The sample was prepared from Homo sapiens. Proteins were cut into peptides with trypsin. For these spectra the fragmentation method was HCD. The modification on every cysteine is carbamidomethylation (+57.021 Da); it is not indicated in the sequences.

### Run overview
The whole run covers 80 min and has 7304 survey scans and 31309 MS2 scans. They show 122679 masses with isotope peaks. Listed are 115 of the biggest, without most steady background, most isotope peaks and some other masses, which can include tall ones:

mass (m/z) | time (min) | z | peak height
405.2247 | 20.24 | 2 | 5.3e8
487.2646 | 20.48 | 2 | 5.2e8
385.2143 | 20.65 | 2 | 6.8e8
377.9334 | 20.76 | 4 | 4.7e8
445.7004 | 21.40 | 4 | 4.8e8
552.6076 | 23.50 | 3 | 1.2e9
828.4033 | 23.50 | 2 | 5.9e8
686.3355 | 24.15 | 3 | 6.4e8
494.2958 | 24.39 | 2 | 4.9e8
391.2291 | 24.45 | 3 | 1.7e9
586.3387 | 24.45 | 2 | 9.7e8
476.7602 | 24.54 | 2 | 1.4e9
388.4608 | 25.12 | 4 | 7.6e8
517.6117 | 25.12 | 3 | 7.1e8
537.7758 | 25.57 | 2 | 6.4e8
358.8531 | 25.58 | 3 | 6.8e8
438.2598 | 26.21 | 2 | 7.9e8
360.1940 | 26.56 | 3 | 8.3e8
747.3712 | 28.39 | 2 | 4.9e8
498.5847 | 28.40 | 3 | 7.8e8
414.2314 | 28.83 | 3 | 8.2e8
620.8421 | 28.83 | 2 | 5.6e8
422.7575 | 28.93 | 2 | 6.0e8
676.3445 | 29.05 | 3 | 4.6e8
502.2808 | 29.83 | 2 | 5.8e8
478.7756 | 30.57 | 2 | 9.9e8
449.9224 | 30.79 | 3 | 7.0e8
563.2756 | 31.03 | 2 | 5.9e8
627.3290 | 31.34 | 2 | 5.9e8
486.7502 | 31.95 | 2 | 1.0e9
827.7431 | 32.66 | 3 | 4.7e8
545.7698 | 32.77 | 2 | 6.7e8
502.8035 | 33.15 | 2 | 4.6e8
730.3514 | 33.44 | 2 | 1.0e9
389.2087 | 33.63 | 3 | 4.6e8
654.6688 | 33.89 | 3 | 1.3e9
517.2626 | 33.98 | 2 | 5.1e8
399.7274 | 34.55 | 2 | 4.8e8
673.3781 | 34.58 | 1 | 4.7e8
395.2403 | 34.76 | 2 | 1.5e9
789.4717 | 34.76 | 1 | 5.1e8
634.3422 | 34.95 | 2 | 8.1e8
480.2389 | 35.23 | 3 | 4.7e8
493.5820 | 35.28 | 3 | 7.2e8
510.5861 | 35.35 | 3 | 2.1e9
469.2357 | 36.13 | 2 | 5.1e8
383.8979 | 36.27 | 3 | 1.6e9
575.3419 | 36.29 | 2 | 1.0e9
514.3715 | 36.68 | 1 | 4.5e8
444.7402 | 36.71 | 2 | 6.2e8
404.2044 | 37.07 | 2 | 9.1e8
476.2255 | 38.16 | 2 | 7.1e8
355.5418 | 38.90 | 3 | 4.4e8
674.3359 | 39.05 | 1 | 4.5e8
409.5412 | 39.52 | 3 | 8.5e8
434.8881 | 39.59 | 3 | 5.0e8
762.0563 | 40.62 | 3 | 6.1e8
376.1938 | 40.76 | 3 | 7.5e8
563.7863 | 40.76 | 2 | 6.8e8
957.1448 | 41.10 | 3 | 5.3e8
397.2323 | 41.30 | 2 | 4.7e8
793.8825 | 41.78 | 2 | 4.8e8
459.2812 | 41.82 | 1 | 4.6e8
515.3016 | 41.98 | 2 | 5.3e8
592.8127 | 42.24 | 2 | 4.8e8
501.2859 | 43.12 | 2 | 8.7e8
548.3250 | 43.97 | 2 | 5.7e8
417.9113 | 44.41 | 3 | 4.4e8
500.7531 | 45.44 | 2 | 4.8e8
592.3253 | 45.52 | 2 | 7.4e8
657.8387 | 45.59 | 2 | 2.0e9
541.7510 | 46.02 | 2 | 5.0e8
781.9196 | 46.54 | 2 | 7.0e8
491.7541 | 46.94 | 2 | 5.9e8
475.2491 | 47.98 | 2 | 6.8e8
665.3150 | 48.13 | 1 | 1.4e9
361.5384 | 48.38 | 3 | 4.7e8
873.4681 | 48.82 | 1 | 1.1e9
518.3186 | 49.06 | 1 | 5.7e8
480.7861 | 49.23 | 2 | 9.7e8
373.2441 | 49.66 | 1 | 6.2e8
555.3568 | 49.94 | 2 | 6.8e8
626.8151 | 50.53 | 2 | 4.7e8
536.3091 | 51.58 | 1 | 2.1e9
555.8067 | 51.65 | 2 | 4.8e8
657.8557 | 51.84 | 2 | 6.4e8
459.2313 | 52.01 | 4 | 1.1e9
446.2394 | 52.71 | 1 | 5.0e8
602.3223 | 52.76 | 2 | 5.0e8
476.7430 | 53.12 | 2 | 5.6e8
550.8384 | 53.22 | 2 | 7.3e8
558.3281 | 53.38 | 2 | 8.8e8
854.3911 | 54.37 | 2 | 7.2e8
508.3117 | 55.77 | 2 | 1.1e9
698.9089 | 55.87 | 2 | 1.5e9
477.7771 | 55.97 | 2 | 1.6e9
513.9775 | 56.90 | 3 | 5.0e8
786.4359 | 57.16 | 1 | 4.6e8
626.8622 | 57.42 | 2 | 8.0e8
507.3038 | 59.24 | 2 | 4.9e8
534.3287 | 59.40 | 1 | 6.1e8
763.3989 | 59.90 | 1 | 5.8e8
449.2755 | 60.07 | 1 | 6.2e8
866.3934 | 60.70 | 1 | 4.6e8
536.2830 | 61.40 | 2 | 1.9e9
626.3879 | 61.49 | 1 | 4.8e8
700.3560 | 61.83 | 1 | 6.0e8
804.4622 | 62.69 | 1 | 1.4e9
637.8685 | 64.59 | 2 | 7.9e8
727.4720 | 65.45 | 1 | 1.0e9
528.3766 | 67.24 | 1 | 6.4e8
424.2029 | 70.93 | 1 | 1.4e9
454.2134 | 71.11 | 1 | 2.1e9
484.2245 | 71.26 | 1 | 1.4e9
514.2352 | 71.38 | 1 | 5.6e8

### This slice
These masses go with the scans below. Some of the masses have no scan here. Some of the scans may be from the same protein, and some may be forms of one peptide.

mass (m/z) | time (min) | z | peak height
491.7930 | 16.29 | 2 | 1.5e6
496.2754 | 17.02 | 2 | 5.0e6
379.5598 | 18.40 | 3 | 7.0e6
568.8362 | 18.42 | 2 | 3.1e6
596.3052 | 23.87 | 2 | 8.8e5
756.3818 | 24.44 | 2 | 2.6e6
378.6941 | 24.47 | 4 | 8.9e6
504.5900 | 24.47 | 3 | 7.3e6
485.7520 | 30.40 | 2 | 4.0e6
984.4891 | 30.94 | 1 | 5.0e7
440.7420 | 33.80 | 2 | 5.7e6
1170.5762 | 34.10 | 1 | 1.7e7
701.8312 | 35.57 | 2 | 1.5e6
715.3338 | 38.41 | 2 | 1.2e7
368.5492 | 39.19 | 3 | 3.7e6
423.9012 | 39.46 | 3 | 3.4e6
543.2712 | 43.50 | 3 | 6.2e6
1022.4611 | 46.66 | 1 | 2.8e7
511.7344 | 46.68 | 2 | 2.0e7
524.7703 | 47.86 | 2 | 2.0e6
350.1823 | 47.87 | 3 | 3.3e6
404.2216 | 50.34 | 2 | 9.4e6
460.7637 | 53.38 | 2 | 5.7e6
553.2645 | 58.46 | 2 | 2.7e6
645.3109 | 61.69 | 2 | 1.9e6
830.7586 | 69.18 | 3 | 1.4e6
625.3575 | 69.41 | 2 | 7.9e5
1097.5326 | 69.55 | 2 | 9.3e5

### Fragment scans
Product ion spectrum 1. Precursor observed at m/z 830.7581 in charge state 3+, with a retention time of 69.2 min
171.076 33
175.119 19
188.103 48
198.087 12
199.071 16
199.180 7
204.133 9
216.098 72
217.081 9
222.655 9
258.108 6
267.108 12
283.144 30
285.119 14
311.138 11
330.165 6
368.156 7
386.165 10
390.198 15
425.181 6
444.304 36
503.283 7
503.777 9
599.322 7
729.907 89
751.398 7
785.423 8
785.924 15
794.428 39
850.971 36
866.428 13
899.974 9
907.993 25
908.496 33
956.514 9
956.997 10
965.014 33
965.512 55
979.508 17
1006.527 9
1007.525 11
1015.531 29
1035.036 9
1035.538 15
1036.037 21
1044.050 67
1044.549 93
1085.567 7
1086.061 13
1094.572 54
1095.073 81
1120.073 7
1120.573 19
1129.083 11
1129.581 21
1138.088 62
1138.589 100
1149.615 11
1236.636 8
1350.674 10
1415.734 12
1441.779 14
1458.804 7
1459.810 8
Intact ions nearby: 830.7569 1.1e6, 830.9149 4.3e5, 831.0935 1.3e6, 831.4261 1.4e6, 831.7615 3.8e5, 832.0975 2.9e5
Assignment: unidentified

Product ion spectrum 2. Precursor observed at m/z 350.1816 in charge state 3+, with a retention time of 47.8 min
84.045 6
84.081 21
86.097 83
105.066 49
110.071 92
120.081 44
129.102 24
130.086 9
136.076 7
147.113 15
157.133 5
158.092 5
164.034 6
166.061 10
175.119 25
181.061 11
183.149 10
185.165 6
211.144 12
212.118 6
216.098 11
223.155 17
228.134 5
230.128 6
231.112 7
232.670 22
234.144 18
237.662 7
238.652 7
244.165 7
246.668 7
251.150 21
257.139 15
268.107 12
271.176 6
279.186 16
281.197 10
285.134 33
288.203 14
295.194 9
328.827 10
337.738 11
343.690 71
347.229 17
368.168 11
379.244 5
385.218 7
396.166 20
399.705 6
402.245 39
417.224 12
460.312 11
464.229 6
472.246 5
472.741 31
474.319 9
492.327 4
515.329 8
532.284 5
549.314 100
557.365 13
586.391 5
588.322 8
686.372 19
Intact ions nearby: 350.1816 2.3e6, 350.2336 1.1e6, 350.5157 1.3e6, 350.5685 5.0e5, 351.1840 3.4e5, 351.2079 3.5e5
Assignment: SQFHFNLR
Match probability: 0.99
What each peak is: 175.119 -> y(1), 288.203 -> y(2), 402.245 -> y(3), 549.314 -> y(4), 686.372 -> y(5), 343.690 -> y(5)++, 417.224 -> y(6)++, 216.098 -> b(2), 158.092 -> y(1)-NH3, 271.176 -> y(2)-NH3, 385.218 -> y(3)-NH3, 532.284 -> y(4)-NH3, 472.741 -> y(7)-NH3++, 228.134 -> int(NL), 257.139 -> int(FH-CO), 285.134 -> int(FH), 84.045 -> Imm-Q-NH3, 86.097 -> Imm-L/I, 110.071 -> Imm-H, 120.081 -> Imm-F

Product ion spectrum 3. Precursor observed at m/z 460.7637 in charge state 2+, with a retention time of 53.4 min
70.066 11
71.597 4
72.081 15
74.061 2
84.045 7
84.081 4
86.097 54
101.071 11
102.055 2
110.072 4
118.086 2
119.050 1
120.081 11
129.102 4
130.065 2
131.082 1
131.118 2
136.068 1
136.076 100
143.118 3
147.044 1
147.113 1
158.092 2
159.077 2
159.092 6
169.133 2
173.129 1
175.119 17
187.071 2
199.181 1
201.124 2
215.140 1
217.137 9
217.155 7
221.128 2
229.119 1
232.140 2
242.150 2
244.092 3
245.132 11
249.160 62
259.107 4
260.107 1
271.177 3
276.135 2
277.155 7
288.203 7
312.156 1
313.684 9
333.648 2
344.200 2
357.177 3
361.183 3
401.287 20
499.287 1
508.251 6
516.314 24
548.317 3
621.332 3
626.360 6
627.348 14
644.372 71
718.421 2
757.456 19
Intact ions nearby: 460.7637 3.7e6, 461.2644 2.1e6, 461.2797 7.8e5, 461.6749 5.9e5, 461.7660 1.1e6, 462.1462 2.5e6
Assignment: YLQDILR
Match probability: 0.99
What each peak is: 175.119 -> y(1), 288.203 -> y(2), 401.287 -> y(3), 516.314 -> y(4), 644.372 -> y(5), 757.456 -> y(6), 277.155 -> b(2), 158.092 -> y(1)-NH3, 271.177 -> y(2)-NH3, 499.287 -> y(4)-NH3, 626.360 -> y(5)-H2O, 627.348 -> y(5)-NH3, 313.684 -> y(5)-H2O++, 249.160 -> a(2), 201.124 -> int(DI-CO), 229.119 -> int(DI), 242.150 -> int(LQ), 244.092 -> int(QD), 357.177 -> int(LQD), 84.045 -> Imm-Q-NH3, 86.097 -> Imm-L/I, 101.071 -> Imm-Q, 136.076 -> Imm-Y

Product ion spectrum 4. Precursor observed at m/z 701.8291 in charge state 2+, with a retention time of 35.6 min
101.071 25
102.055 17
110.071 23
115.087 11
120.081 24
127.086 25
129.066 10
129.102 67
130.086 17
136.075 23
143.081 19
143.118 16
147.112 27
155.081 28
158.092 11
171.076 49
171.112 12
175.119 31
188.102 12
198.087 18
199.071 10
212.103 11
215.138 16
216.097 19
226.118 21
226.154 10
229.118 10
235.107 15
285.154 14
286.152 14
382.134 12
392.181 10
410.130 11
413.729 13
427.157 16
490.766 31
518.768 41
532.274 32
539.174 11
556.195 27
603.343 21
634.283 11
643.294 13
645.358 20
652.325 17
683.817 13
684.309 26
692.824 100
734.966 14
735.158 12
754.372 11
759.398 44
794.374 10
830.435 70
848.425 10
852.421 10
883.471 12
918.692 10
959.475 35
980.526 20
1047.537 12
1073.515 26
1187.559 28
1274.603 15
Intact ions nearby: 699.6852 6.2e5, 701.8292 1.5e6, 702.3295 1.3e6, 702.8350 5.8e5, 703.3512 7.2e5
Assignment: QSNNEANLREEV
Match probability: 0.99
What each peak is: 532.274 -> y(4), 645.358 -> y(5), 759.398 -> y(6), 830.435 -> y(7), 959.475 -> y(8), 1073.515 -> y(9), 1187.559 -> y(10), 1274.603 -> y(11), 216.097 -> b(2), 643.294 -> b(11)++, 229.118 -> y(2)-H2O, 198.087 -> b(2)-H2O, 199.071 -> b(2)-NH3, 427.157 -> b(4)-NH3, 556.195 -> b(5)-NH3, 634.283 -> b(11)-H2O++, 101.071 -> a(1), 188.102 -> a(2), 692.824 -> p-H2O++, 102.055 -> Imm-E

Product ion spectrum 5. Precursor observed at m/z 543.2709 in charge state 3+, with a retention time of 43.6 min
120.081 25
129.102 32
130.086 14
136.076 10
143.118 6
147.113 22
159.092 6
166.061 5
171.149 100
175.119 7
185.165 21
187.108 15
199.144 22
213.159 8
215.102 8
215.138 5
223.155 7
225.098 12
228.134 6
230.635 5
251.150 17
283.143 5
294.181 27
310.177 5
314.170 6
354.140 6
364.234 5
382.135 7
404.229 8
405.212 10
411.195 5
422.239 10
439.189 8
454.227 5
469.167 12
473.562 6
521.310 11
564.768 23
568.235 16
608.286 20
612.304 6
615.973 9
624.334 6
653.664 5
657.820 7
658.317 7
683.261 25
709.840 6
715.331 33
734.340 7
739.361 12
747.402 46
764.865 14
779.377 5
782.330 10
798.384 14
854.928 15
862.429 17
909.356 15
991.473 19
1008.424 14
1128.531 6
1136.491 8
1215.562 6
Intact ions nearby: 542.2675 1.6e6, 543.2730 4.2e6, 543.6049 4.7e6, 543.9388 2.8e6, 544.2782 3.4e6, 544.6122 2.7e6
Assignment: VVDVSHEDPEVQFK
Match probability: 0.99
What each peak is: 147.113 -> y(1), 294.181 -> y(2), 422.239 -> y(3), 521.310 -> y(4), 747.402 -> y(6), 862.429 -> y(7), 991.473 -> y(8), 1128.531 -> y(9), 564.768 -> y(9)++, 1215.562 -> y(10), 608.286 -> y(10)++, 657.820 -> y(11)++, 715.331 -> y(12)++, 764.865 -> y(13)++, 199.144 -> b(2), 314.170 -> b(3), 129.102 -> y(1)-H2O, 130.086 -> y(1)-NH3, 404.229 -> y(3)-H2O, 405.212 -> y(3)-NH3, 171.149 -> a(2), 187.108 -> int(VS), 215.102 -> int(VD), 225.098 -> int(SH), 228.134 -> int(VQ), 354.140 -> int(SHE), 382.135 -> int(HED), 454.227 -> int(PEVQ), 469.167 -> int(SHED), 120.081 -> Imm-F, 658.317 -> y(11)++ isotope

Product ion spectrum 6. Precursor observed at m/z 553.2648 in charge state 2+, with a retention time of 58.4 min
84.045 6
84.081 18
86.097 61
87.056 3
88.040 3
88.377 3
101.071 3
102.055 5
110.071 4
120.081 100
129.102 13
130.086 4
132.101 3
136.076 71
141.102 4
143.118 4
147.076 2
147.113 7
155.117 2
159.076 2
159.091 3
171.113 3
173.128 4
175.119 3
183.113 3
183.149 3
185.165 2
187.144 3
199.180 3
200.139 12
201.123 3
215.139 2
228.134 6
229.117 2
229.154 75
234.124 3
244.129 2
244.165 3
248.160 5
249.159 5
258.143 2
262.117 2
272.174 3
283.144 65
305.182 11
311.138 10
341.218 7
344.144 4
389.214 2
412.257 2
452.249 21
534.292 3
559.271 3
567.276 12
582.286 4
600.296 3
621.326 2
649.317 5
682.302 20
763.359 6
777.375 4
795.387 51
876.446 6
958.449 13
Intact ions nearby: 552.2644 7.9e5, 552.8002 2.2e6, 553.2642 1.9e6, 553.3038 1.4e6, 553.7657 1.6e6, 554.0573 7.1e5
Assignment: FYLDDFGTK
Match probability: 0.99
What each peak is: 147.113 -> y(1), 248.160 -> y(2), 305.182 -> y(3), 452.249 -> y(4), 567.276 -> y(5), 682.302 -> y(6), 795.387 -> y(7), 958.449 -> y(8), 311.138 -> b(2), 129.102 -> y(1)-H2O, 130.086 -> y(1)-NH3, 777.375 -> y(7)-H2O, 283.144 -> a(2), 159.076 -> int(GT), 201.123 -> int(LD-CO), 229.117 -> int(LD), 344.144 -> int(LDD), 84.081 -> Imm-K-NH3, 86.097 -> Imm-L/I, 88.040 -> Imm-D, 120.081 -> Imm-F, 136.076 -> Imm-Y

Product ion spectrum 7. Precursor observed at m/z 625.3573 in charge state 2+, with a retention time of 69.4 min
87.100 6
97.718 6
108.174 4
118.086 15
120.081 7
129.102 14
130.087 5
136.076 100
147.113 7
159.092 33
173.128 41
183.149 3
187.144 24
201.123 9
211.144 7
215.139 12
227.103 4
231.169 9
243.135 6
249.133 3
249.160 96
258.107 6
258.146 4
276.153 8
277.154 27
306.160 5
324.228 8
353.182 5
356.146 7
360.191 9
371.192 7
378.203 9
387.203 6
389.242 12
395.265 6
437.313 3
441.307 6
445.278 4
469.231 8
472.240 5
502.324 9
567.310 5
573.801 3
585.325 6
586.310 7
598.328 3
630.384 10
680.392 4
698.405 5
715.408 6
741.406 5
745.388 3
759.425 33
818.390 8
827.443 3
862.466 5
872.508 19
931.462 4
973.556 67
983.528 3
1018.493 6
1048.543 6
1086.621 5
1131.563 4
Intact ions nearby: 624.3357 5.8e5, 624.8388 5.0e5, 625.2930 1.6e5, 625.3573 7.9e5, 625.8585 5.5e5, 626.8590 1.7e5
Assignment: YLTIEQLLEK
Match probability: 0.99
What each peak is: 147.113 -> y(1), 276.153 -> y(2), 389.242 -> y(3), 502.324 -> y(4), 630.384 -> y(5), 759.425 -> y(6), 872.508 -> y(7), 973.556 -> y(8), 277.154 -> b(2), 378.203 -> b(3), 129.102 -> y(1)-H2O, 130.087 -> y(1)-NH3, 258.146 -> y(2)-H2O, 360.191 -> b(3)-H2O, 249.160 -> a(2), 187.144 -> int(LT-CO), 215.139 -> int(LT), 243.135 -> int(IE), 258.107 -> int(EQ), 353.182 -> int(IEQ-H2O), 371.192 -> int(IEQ), 472.240 -> int(TIEQ), 136.076 -> Imm-Y

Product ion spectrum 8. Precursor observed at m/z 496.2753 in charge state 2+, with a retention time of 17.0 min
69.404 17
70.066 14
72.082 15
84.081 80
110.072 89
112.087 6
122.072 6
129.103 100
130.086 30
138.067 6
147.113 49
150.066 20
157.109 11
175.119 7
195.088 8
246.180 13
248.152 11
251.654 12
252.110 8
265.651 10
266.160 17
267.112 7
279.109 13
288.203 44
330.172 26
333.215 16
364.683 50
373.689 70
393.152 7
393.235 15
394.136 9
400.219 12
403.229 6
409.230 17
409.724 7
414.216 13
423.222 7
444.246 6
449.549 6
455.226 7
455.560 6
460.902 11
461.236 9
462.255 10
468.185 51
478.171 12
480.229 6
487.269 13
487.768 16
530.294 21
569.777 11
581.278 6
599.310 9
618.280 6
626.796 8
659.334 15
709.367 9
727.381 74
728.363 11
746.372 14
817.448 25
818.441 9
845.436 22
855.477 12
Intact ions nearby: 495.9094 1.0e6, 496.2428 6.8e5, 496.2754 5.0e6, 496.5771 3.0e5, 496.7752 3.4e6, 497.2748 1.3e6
Assignment: RHVHESVK
Match probability: 0.99
What each peak is: 147.113 -> y(1), 246.180 -> y(2), 333.215 -> y(3), 462.255 -> y(4), 599.310 -> y(5), 393.235 -> b(3), 530.294 -> b(4), 265.651 -> b(4)++, 659.334 -> b(5), 330.172 -> b(5)++, 746.372 -> b(6), 373.689 -> b(6)++, 845.436 -> b(7), 423.222 -> b(7)++, 129.103 -> y(1)-H2O, 130.086 -> y(1)-NH3, 444.246 -> y(4)-H2O, 728.363 -> b(6)-H2O, 364.683 -> b(6)-H2O++, 414.216 -> b(7)-H2O++, 487.269 -> p-H2O++, 72.082 -> Imm-V, 84.081 -> Imm-K-NH3, 110.072 -> Imm-H, 112.087 -> Imm-R-NH3, 487.768 -> p-H2O++ isotope

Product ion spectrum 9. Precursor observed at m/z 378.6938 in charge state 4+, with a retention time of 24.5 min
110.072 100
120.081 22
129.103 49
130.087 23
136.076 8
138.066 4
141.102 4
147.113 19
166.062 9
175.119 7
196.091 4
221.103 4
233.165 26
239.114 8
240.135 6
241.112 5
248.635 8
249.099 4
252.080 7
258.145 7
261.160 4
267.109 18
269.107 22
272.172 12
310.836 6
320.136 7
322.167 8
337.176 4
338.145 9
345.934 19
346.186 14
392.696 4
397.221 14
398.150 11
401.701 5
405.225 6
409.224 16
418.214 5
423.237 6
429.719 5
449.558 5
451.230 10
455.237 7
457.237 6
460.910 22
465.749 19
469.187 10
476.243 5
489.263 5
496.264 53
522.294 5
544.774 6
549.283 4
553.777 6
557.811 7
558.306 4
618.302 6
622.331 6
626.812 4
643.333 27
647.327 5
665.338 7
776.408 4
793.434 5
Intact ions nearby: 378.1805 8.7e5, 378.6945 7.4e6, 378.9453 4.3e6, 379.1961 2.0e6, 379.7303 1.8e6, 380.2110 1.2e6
Assignment: MHEALHNRFTQK
Match probability: 0.99
What each peak is: 147.113 -> y(1), 793.434 -> y(6), 397.221 -> y(6)++, 465.749 -> y(7)++, 310.836 -> y(7)+++, 522.294 -> y(8)++, 557.811 -> y(9)++, 622.331 -> y(10)++, 460.910 -> y(11)+++, 345.934 -> y(11)++++, 269.107 -> b(2), 398.150 -> b(3), 469.187 -> b(4), 129.103 -> y(1)-H2O, 130.087 -> y(1)-NH3, 258.145 -> y(2)-NH3, 776.408 -> y(6)-NH3, 457.237 -> y(7)-NH3++, 241.112 -> a(2), 239.114 -> int(HE-CO), 249.099 -> int(HE-H2O), 267.109 -> int(HE), 320.136 -> int(HEA-H2O), 338.145 -> int(HEA), 405.225 -> int(RFT), 451.230 -> int(HEAL), 110.072 -> Imm-H, 120.081 -> Imm-F, 346.186 -> y(11)++++ isotope

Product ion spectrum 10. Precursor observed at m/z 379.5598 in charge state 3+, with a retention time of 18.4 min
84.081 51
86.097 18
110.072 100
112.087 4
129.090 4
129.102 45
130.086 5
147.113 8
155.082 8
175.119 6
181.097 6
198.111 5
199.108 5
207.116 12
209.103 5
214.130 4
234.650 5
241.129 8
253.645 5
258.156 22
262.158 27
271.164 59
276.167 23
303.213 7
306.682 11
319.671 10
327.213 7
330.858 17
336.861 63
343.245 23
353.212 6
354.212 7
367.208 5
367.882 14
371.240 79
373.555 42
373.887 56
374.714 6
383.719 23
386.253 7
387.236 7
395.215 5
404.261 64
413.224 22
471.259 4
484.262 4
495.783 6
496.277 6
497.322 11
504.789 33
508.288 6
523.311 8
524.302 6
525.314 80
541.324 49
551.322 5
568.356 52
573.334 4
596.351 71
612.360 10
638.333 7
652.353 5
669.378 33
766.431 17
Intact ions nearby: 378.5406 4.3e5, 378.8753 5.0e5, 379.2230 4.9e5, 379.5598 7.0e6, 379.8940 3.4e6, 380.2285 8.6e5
Assignment: RTLPGAHTRK
Match probability: 0.99
What each peak is: 147.113 -> y(1), 303.213 -> y(2), 404.261 -> y(3), 541.324 -> y(4), 271.164 -> y(4)++, 612.360 -> y(5), 306.682 -> y(5)++, 669.378 -> y(6), 766.431 -> y(7), 383.719 -> y(7)++, 258.156 -> b(2), 371.240 -> b(3), 234.650 -> b(4)++, 525.314 -> b(5), 596.351 -> b(6), 367.208 -> b(7)++, 495.783 -> b(9)++, 129.102 -> y(1)-H2O, 130.086 -> y(1)-NH3, 386.253 -> y(3)-H2O, 387.236 -> y(3)-NH3, 523.311 -> y(4)-H2O, 262.158 -> y(4)-H2O++, 652.353 -> y(6)-NH3, 374.714 -> y(7)-H2O++, 241.129 -> b(2)-NH3, 354.212 -> b(3)-NH3, 508.288 -> b(5)-NH3, 343.245 -> a(3), 497.322 -> a(5), 568.356 -> a(6), 373.555 -> p-H2O+++, 373.887 -> p-NH3+++, 155.082 -> int(PG), 209.103 -> int(AH), 395.215 -> int(HTR), 84.081 -> Imm-K-NH3, 86.097 -> Imm-L/I, 110.072 -> Imm-H, 112.087 -> Imm-R-NH3

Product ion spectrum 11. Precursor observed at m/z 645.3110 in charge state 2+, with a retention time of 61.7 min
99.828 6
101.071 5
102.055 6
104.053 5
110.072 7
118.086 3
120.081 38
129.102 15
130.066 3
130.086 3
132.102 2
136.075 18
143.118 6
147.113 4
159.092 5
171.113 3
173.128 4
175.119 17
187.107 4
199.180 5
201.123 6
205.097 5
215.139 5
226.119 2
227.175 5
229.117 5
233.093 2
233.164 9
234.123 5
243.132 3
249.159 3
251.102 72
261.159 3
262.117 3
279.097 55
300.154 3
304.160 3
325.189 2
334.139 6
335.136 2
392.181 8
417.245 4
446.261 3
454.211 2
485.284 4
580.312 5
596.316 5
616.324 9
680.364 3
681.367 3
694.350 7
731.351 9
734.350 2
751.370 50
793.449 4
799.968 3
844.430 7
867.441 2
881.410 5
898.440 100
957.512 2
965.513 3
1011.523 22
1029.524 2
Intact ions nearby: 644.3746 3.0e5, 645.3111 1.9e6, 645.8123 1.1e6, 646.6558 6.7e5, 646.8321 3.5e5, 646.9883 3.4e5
Assignment: DYIFGNYIER
Match probability: 0.99
What each peak is: 175.119 -> y(1), 304.160 -> y(2), 417.245 -> y(3), 580.312 -> y(4), 694.350 -> y(5), 751.370 -> y(6), 898.440 -> y(7), 1011.523 -> y(8), 279.097 -> b(2), 392.181 -> b(3), 734.350 -> y(6)-NH3, 881.410 -> y(7)-NH3, 251.102 -> a(2), 205.097 -> int(FG), 215.139 -> int(IE-CO), 233.164 -> int(IF-CO), 243.132 -> int(IE), 261.159 -> int(IF), 335.136 -> int(GNY), 102.055 -> Imm-E, 120.081 -> Imm-F, 136.075 -> Imm-Y

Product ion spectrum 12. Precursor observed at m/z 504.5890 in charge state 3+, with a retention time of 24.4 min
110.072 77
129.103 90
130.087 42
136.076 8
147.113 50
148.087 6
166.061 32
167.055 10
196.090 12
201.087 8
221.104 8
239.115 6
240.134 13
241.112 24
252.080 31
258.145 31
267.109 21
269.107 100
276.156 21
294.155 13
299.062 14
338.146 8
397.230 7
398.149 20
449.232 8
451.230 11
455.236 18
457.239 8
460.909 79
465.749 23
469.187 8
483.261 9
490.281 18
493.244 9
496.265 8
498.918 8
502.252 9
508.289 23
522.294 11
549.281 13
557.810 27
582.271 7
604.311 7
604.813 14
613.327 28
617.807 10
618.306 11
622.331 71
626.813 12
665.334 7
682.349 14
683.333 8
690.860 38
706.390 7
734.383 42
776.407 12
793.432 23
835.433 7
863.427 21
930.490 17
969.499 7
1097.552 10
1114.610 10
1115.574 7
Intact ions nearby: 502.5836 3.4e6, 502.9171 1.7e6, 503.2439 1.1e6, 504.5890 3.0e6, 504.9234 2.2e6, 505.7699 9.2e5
The same neutral mass as scan 9, in a different charge state and at about the same time. Recurring here: scan 9's b(4), y(1), y(6), y(7)++, y(8)++, y(9)++, y(10)++ and y(11)+++.
Assignment: MHEALHNRFTQK
Match probability: 0.99
What each peak is: 147.113 -> y(1), 793.432 -> y(6), 930.490 -> y(7), 465.749 -> y(7)++, 522.294 -> y(8)++, 1114.610 -> y(9), 557.810 -> y(9)++, 622.331 -> y(10)++, 690.860 -> y(11)++, 460.909 -> y(11)+++, 269.107 -> b(2), 398.149 -> b(3), 469.187 -> b(4), 582.271 -> b(5), 683.333 -> b(11)++, 129.103 -> y(1)-H2O, 130.087 -> y(1)-NH3, 258.145 -> y(2)-NH3, 776.407 -> y(6)-NH3, 457.239 -> y(7)-NH3++, 613.327 -> y(10)-H2O++, 682.349 -> y(11)-NH3++, 241.112 -> a(2), 498.918 -> p-NH3+++, 201.087 -> int(EA), 239.115 -> int(HE-CO), 267.109 -> int(HE), 338.146 -> int(HEA), 451.230 -> int(HEAL), 110.072 -> Imm-H

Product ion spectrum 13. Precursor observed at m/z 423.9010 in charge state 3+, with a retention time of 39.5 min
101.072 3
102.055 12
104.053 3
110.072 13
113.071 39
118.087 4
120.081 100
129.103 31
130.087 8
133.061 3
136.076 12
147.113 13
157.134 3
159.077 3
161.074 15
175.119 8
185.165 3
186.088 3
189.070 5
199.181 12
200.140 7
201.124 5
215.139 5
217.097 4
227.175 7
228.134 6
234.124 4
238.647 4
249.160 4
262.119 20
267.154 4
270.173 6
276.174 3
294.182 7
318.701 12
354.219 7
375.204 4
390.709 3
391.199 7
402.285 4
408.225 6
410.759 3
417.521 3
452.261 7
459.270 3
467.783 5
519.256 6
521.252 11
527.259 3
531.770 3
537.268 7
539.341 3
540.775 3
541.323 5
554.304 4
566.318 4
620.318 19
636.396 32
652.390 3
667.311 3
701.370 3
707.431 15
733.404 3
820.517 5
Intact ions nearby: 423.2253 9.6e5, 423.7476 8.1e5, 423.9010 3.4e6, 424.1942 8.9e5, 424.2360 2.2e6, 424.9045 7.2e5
Assignment: GMFNIAPHKVR
Match probability: 0.99
What each peak is: 175.119 -> y(1), 402.285 -> y(3), 539.341 -> y(4), 270.173 -> y(4)++, 636.396 -> y(5), 318.701 -> y(5)++, 707.431 -> y(6), 354.219 -> y(6)++, 820.517 -> y(7), 410.759 -> y(7)++, 467.783 -> y(8)++, 541.323 -> y(9)++, 189.070 -> b(2), 459.270 -> y(8)-NH3++, 161.074 -> a(2), 200.140 -> int(NI-CO), 228.134 -> int(NI), 234.124 -> int(FN-CO), 262.119 -> int(FN), 375.204 -> int(FNI), 104.053 -> Imm-M, 110.072 -> Imm-H, 120.081 -> Imm-F

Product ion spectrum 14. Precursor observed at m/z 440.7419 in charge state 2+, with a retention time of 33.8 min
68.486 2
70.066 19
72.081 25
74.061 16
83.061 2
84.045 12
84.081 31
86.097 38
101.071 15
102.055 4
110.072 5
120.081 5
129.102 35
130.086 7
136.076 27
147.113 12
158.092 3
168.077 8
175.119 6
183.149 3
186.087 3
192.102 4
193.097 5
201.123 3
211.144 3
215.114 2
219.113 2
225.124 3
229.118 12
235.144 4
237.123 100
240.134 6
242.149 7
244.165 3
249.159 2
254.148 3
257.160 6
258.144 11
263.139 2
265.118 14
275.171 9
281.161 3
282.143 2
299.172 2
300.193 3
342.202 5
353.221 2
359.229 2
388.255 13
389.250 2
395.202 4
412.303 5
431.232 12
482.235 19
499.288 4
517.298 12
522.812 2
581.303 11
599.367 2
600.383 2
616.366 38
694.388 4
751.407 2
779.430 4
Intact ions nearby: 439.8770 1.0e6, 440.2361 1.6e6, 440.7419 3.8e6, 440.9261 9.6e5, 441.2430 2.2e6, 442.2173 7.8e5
Assignment: TYVELQK
Match probability: 0.99
What each peak is: 147.113 -> y(1), 275.171 -> y(2), 388.255 -> y(3), 517.298 -> y(4), 616.366 -> y(5), 779.430 -> y(6), 265.118 -> b(2), 129.102 -> y(1)-H2O, 130.086 -> y(1)-NH3, 257.160 -> y(2)-H2O, 258.144 -> y(2)-NH3, 499.288 -> y(4)-H2O, 74.061 -> a(1), 237.123 -> a(2), 201.123 -> int(VE-CO), 229.118 -> int(VE), 235.144 -> int(YV-CO), 242.149 -> int(LQ), 263.139 -> int(YV), 342.202 -> int(VEL), 72.081 -> Imm-V, 84.045 -> Imm-E-H2O, 84.081 -> Imm-K-NH3, 86.097 -> Imm-L/I, 101.071 -> Imm-Q, 102.055 -> Imm-E, 136.076 -> Imm-Y

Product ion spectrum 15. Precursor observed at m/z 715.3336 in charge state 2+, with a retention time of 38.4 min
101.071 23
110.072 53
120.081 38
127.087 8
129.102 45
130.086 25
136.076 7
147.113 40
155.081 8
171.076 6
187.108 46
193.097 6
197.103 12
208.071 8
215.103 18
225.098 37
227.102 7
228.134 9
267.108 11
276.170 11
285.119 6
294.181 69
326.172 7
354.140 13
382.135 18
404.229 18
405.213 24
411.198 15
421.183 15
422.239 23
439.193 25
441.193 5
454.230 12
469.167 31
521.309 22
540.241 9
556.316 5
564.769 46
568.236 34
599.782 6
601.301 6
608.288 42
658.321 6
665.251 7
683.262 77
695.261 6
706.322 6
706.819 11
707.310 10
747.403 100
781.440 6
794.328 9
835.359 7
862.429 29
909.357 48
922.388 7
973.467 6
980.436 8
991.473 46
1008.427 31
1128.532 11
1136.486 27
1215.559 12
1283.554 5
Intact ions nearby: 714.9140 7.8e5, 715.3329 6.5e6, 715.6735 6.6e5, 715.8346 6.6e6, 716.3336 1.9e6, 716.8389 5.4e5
Against scan 5, the neutral mass is about 198.14 Da lighter. Recurring here: that scan's y(4), y(6), y(7), y(8), y(9), y(9)++, y(10) and y(10)++.
Assignment: DVSHEDPEVQFK
Match probability: 0.99
What each peak is: 147.113 -> y(1), 294.181 -> y(2), 422.239 -> y(3), 521.309 -> y(4), 747.403 -> y(6), 862.429 -> y(7), 991.473 -> y(8), 1128.532 -> y(9), 564.769 -> y(9)++, 1215.559 -> y(10), 608.288 -> y(10)++, 215.103 -> b(2), 439.193 -> b(4), 568.236 -> b(5), 683.262 -> b(6), 909.357 -> b(8), 1008.427 -> b(9), 1136.486 -> b(10), 1283.554 -> b(11), 129.102 -> y(1)-H2O, 130.086 -> y(1)-NH3, 276.170 -> y(2)-H2O, 404.229 -> y(3)-H2O, 405.213 -> y(3)-NH3, 973.467 -> y(8)-H2O, 421.183 -> b(4)-H2O, 665.251 -> b(6)-H2O, 187.108 -> a(2), 411.198 -> a(4), 540.241 -> a(5), 980.436 -> a(9), 706.322 -> p-H2O++, 706.819 -> p-NH3++, 197.103 -> int(SH-CO), 225.098 -> int(SH), 227.102 -> int(PE), 228.134 -> int(VQ), 267.108 -> int(HE), 326.172 -> int(PEV), 354.140 -> int(SHE), 382.135 -> int(HED), 454.230 -> int(PEVQ), 469.167 -> int(SHED), 601.301 -> int(PEVQF), 101.071 -> Imm-Q, 110.072 -> Imm-H, 120.081 -> Imm-F

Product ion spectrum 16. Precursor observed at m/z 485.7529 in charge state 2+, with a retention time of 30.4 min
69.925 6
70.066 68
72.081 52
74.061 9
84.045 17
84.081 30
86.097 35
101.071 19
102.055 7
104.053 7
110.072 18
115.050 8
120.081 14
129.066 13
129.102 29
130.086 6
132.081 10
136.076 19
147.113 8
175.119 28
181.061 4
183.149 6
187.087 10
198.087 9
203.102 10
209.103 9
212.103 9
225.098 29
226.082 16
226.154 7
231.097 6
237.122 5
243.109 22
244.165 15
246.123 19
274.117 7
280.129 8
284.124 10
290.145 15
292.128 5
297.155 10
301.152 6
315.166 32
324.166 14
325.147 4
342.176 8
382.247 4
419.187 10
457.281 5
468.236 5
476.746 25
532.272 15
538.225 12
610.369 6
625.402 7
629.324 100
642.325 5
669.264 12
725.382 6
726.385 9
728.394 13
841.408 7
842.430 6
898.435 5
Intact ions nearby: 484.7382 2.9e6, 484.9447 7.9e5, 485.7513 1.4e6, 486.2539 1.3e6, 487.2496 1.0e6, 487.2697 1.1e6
Assignment: QNVPLEDR
Match probability: 0.99
What each peak is: 175.119 -> y(1), 290.145 -> y(2), 419.187 -> y(3), 532.272 -> y(4), 629.324 -> y(5), 315.166 -> y(5)++, 728.394 -> y(6), 842.430 -> y(7), 243.109 -> b(2), 342.176 -> b(3), 225.098 -> b(2)-H2O, 226.082 -> b(2)-NH3, 324.166 -> b(3)-H2O, 325.147 -> b(3)-NH3, 101.071 -> a(1), 476.746 -> p-H2O++, 70.066 -> Imm-P, 72.081 -> Imm-V, 84.045 -> Imm-E-H2O, 86.097 -> Imm-L/I, 102.055 -> Imm-E

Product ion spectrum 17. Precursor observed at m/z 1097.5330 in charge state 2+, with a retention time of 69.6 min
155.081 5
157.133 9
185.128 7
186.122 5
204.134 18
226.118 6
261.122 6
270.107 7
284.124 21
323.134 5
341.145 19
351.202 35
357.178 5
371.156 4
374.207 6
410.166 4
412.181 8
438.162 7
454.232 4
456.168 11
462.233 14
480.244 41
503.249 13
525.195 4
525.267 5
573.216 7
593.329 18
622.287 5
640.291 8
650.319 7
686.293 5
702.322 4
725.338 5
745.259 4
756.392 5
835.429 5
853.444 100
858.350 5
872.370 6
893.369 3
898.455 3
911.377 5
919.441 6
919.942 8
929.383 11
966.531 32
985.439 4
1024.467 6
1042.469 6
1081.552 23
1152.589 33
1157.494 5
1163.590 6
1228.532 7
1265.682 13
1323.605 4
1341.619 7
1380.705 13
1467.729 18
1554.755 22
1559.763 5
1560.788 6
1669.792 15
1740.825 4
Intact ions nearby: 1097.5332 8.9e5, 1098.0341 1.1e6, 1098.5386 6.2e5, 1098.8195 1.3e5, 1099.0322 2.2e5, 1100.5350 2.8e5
Assignment: ALDGPADSSDLADLPYIEFGK
Match probability: 0.99
What each peak is: 204.134 -> y(2), 351.202 -> y(3), 480.244 -> y(4), 593.329 -> y(5), 756.392 -> y(6), 853.444 -> y(7), 966.531 -> y(8), 1081.552 -> y(9), 1152.589 -> y(10), 1265.682 -> y(11), 1380.705 -> y(12), 1467.729 -> y(13), 1554.755 -> y(14), 1669.792 -> y(15), 1740.825 -> y(16), 919.441 -> y(17)++, 185.128 -> b(2), 357.178 -> b(4), 454.232 -> b(5), 525.267 -> b(6), 640.291 -> b(7), 929.383 -> b(10), 1042.469 -> b(11), 1228.532 -> b(13), 1341.619 -> b(14), 186.122 -> y(2)-H2O, 462.233 -> y(4)-H2O, 835.429 -> y(7)-H2O, 622.287 -> b(7)-H2O, 911.377 -> b(10)-H2O, 1024.467 -> b(11)-H2O, 1323.605 -> b(14)-H2O, 157.133 -> a(2), 155.081 -> int(GP), 226.118 -> int(GPA), 261.122 -> int(PY), 270.107 -> int(DGP), 284.124 -> int(PAD), 341.145 -> int(DGPA), 371.156 -> int(PADS), 374.207 -> int(LPY), 503.249 -> int(PYIE), 573.216 -> int(PADSSD), 650.319 -> int(PYIEF), 919.942 -> y(17)++ isotope

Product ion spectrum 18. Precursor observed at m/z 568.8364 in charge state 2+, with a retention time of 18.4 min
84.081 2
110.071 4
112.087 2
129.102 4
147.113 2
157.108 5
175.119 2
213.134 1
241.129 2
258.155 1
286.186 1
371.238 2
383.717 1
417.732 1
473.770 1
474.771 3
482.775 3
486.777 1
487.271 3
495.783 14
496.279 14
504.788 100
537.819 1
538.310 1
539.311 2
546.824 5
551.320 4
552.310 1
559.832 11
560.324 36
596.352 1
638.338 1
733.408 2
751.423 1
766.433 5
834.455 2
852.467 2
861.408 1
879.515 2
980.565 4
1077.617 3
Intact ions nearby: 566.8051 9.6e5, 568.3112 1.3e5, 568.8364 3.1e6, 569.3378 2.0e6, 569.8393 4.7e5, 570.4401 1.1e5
The same neutral mass as scan 10, at another charge and at about the same time. The peaks in common include that scan's b(2), b(3), b(6), b(9)++, y(1), y(7) and y(7)++.
Assignment: RTLPGAHTRK
Match probability: 0.99
What each peak is: 147.113 -> y(1), 766.433 -> y(7), 383.717 -> y(7)++, 879.515 -> y(8), 980.565 -> y(9), 258.155 -> b(2), 371.238 -> b(3), 596.352 -> b(6), 733.408 -> b(7), 834.455 -> b(8), 417.732 -> b(8)++, 495.783 -> b(9)++, 129.102 -> y(1)-H2O, 286.186 -> y(2)-NH3, 241.129 -> b(2)-NH3, 486.777 -> b(9)-H2O++, 487.271 -> b(9)-NH3++, 559.832 -> p-H2O++, 560.324 -> p-NH3++, 84.081 -> Imm-K-NH3, 110.071 -> Imm-H, 112.087 -> Imm-R-NH3

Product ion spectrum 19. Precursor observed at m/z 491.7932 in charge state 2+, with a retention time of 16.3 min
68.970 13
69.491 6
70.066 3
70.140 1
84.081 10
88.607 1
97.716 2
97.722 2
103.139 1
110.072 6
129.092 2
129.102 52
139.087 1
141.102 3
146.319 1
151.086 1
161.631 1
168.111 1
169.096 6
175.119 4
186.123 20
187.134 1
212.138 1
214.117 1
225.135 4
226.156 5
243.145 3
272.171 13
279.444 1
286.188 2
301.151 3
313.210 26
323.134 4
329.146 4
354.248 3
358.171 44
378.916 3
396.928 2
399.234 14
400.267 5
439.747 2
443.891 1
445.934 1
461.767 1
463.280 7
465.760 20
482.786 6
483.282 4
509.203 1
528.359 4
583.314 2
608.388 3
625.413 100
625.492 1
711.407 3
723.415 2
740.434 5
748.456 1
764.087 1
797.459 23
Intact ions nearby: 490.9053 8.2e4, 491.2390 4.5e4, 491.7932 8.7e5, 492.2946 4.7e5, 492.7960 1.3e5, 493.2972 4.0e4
Assignment: GKGDPKKPR
Match probability: 0.99
What each peak is: 175.119 -> y(1), 272.171 -> y(2), 400.267 -> y(3), 528.359 -> y(4), 625.413 -> y(5), 313.210 -> y(5)++, 740.434 -> y(6), 797.459 -> y(7), 399.234 -> y(7)++, 463.280 -> y(8)++, 186.123 -> b(2), 243.145 -> b(3), 358.171 -> b(4), 583.314 -> b(6), 711.407 -> b(7), 608.388 -> y(5)-NH3, 723.415 -> y(6)-NH3, 168.111 -> b(2)-H2O, 169.096 -> b(2)-NH3, 225.135 -> b(3)-H2O, 482.786 -> p-H2O++, 483.282 -> p-NH3++, 226.156 -> int(PK), 301.151 -> int(KGD), 354.248 -> int(PKK), 70.066 -> Imm-P, 84.081 -> Imm-K-NH3

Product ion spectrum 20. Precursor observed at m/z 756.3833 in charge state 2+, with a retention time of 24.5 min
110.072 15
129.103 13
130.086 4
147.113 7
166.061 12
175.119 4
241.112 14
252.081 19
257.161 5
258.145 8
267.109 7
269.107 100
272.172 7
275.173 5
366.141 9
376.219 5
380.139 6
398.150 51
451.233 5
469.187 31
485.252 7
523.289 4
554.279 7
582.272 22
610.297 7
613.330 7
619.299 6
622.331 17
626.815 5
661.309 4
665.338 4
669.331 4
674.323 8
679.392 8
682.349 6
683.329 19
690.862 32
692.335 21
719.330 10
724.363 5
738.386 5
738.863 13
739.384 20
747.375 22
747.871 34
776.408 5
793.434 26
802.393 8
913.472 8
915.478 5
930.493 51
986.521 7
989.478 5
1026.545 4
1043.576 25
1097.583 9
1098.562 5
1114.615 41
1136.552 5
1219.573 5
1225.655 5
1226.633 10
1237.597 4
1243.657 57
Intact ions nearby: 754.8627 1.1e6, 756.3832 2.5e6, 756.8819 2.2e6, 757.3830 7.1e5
The same neutral mass as scan 9, in a different charge state and at about the same time. Shared peaks include that scan's b(2), b(3), b(4), y(1), y(6) and y(10)++.
Assignment: MHEALHNRFTQK
Match probability: 0.99
What each peak is: 147.113 -> y(1), 275.173 -> y(2), 376.219 -> y(3), 523.289 -> y(4), 679.392 -> y(5), 793.434 -> y(6), 930.493 -> y(7), 1043.576 -> y(8), 1114.615 -> y(9), 1243.657 -> y(10), 622.331 -> y(10)++, 690.862 -> y(11)++, 269.107 -> b(2), 398.150 -> b(3), 469.187 -> b(4), 582.272 -> b(5), 719.330 -> b(6), 989.478 -> b(8), 1136.552 -> b(9), 1237.597 -> b(10), 619.299 -> b(10)++, 683.329 -> b(11)++, 129.103 -> y(1)-H2O, 130.086 -> y(1)-NH3, 257.161 -> y(2)-H2O, 258.145 -> y(2)-NH3, 776.408 -> y(6)-NH3, 913.472 -> y(7)-NH3, 1026.545 -> y(8)-NH3, 1097.583 -> y(9)-NH3, 1225.655 -> y(10)-H2O, 1226.633 -> y(10)-NH3, 613.330 -> y(10)-H2O++, 682.349 -> y(11)-NH3++, 380.139 -> b(3)-H2O, 1219.573 -> b(10)-H2O, 610.297 -> b(10)-H2O++, 674.323 -> b(11)-H2O++, 241.112 -> a(2), 554.279 -> a(5), 747.375 -> p-H2O++, 747.871 -> p-NH3++, 267.109 -> int(HE), 451.233 -> int(HEAL), 110.072 -> Imm-H

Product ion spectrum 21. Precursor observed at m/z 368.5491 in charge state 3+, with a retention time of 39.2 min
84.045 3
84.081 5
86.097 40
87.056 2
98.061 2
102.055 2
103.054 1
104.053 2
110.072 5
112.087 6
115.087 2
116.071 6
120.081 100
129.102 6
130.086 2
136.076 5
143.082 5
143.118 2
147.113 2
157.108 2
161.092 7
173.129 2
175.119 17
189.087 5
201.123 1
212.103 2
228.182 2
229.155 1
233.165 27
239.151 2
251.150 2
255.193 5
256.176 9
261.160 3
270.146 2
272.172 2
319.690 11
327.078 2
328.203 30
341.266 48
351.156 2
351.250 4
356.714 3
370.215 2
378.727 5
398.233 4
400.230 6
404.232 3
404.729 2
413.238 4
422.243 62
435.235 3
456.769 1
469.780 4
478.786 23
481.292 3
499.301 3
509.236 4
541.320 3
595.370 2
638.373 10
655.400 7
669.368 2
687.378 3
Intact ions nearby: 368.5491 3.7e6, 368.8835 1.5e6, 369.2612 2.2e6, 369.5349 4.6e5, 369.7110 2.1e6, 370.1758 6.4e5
Assignment: FLSTPNLRR
Match probability: 0.99
What each peak is: 175.119 -> y(1), 655.400 -> y(5), 328.203 -> y(5)++, 378.727 -> y(6)++, 422.243 -> y(7)++, 478.786 -> y(8)++, 261.160 -> b(2), 157.108 -> y(1)-H2O, 541.320 -> y(4)-NH3, 638.373 -> y(5)-NH3, 319.690 -> y(5)-NH3++, 370.215 -> y(6)-NH3++, 413.238 -> y(7)-H2O++, 469.780 -> y(8)-H2O++, 233.165 -> a(2), 161.092 -> int(ST-CO), 173.129 -> int(LS-CO), 189.087 -> int(ST), 201.123 -> int(LS), 212.103 -> int(PN), 481.292 -> int(PNLR), 86.097 -> Imm-L/I, 87.056 -> Imm-N, 112.087 -> Imm-R-NH3, 120.081 -> Imm-F

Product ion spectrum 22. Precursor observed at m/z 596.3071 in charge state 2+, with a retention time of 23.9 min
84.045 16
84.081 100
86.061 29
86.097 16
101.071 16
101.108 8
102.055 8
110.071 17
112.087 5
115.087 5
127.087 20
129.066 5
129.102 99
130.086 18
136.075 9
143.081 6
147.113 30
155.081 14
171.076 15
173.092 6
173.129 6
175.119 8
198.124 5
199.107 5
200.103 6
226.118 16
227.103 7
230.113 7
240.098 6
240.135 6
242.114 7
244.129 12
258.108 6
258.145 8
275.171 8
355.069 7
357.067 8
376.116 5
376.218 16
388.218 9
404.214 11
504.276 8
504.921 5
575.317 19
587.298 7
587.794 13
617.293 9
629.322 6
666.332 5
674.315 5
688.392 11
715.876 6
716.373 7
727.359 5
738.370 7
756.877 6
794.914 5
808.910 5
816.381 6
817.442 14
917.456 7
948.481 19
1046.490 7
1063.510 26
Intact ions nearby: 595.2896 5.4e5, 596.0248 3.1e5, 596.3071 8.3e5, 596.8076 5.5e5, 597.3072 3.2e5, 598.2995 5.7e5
Assignment: KDMEIAQTQK
Match probability: 0.99
What each peak is: 147.113 -> y(1), 275.171 -> y(2), 376.218 -> y(3), 504.276 -> y(4), 575.317 -> y(5), 688.392 -> y(6), 817.442 -> y(7), 948.481 -> y(8), 1063.510 -> y(9), 244.129 -> b(2), 617.293 -> b(5), 816.381 -> b(7), 129.102 -> y(1)-H2O, 130.086 -> y(1)-NH3, 258.145 -> y(2)-NH3, 1046.490 -> y(9)-NH3, 226.118 -> b(2)-H2O, 227.103 -> b(2)-NH3, 101.108 -> a(1), 587.298 -> p-H2O++, 587.794 -> p-NH3++, 376.116 -> int(DME), 84.045 -> Imm-E-H2O, 84.081 -> Imm-K-NH3, 86.097 -> Imm-L/I, 101.071 -> Imm-Q, 102.055 -> Imm-E

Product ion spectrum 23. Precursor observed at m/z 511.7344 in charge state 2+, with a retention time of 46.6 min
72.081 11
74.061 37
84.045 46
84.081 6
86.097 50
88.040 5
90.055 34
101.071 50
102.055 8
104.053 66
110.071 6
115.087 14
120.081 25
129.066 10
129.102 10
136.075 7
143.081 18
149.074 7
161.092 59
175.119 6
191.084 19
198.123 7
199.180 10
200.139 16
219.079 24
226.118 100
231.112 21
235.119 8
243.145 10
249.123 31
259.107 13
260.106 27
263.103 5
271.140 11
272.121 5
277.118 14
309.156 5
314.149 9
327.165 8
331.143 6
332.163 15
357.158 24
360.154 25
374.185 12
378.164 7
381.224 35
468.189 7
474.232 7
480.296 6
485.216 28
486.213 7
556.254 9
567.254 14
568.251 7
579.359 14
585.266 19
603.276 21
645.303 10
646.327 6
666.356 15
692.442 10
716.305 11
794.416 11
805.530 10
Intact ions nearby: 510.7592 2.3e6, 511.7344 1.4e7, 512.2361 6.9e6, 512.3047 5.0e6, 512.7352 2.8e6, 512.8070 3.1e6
Assignment: EFTPQMQAA
Match probability: 0.99
What each peak is: 90.055 -> y(1), 161.092 -> y(2), 645.303 -> y(6), 277.118 -> b(2), 378.164 -> b(3), 603.276 -> b(5), 143.081 -> y(2)-H2O, 271.140 -> y(3)-H2O, 272.121 -> y(3)-NH3, 259.107 -> b(2)-H2O, 360.154 -> b(3)-H2O, 585.266 -> b(5)-H2O, 716.305 -> b(6)-H2O, 102.055 -> a(1), 249.123 -> a(2), 309.156 -> int(TPQ-H2O), 327.165 -> int(TPQ), 331.143 -> int(MQA), 357.158 -> int(PQM), 474.232 -> int(FTPQ), 485.216 -> int(PQMQ), 556.254 -> int(PQMQA), 74.061 -> Imm-T, 84.045 -> Imm-E-H2O, 101.071 -> Imm-Q, 104.053 -> Imm-M, 120.081 -> Imm-F

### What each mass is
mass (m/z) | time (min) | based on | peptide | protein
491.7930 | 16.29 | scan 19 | GKGDPKKPR | HMGB1 (or a close relative)
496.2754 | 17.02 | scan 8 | RHVHESVK | COL6A6
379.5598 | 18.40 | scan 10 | RTLPGAHTRK | COL6A6
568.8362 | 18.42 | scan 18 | RTLPGAHTRK | COL6A6
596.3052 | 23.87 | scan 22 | KDMEIAQTQK | MAP4
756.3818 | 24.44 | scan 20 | MHEALHNRFTQK | IGHG3
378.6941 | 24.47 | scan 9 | MHEALHNRFTQK | IGHG3
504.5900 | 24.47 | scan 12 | MHEALHNRFTQK | IGHG3
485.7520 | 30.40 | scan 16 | QNVPLEDR | HNRNPU
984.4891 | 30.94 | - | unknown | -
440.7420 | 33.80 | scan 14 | TYVELQK | HNRNPU
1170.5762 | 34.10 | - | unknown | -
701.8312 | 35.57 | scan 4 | QSNNEANLREEV | PDCD6IP
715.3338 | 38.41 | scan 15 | DVSHEDPEVQFK | IGHG3
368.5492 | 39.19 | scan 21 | FLSTPNLRR | COL6A6
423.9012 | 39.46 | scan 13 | GMFNIAPHKVR | COL6A6
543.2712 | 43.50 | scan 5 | VVDVSHEDPEVQFK | IGHG3
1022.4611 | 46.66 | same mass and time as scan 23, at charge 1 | EFTPQMQAA | HBD (or a close relative)
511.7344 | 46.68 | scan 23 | EFTPQMQAA | HBD (or a close relative)
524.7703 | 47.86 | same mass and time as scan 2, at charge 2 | SQFHFNLR | COL6A6
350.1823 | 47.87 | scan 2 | SQFHFNLR | COL6A6
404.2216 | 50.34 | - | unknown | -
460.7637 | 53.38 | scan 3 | YLQDILR | COL6A6
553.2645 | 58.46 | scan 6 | FYLDDFGTK | COL6A6
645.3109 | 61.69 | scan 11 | DYIFGNYIER | ITIH3
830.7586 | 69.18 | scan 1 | unknown | -
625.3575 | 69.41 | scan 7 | YLTIEQLLEK | ITIH3
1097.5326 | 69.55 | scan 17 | ALDGPADSSDLADLPYIEFGK | COL6A6

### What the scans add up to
- Scans 2, 3, 6, 8, 10, 13, 17, 18 and 21: 8 peptides of Collagen alpha-6(VI) chain (COL6A6, A6NMZ7). These scans cover residues 180-187, 464-474, 861-869, 1213-1219, 1332-1352, 1856-1865, 2046-2053 and 2073-2081 of its 2263 residues.
- Scans 5, 9, 12, 15 and 20: 3 peptides of Immunoglobulin heavy constant gamma 3 (IGHG3, P01860). These scans cover residues 193-206 and 358-369 of its 446 residues.
- Scans 7 and 11: 2 peptides of Inter-alpha-trypsin inhibitor heavy chain H3 (ITIH3, Q06033). These scans cover residues 547-556 and 560-569 of its 890 residues.
- Scans 14 and 16: 2 peptides of Heterogeneous nuclear ribonucleoprotein U (HNRNPU, Q00839). These scans cover residues 477-484 and 653-659 of its 825 residues.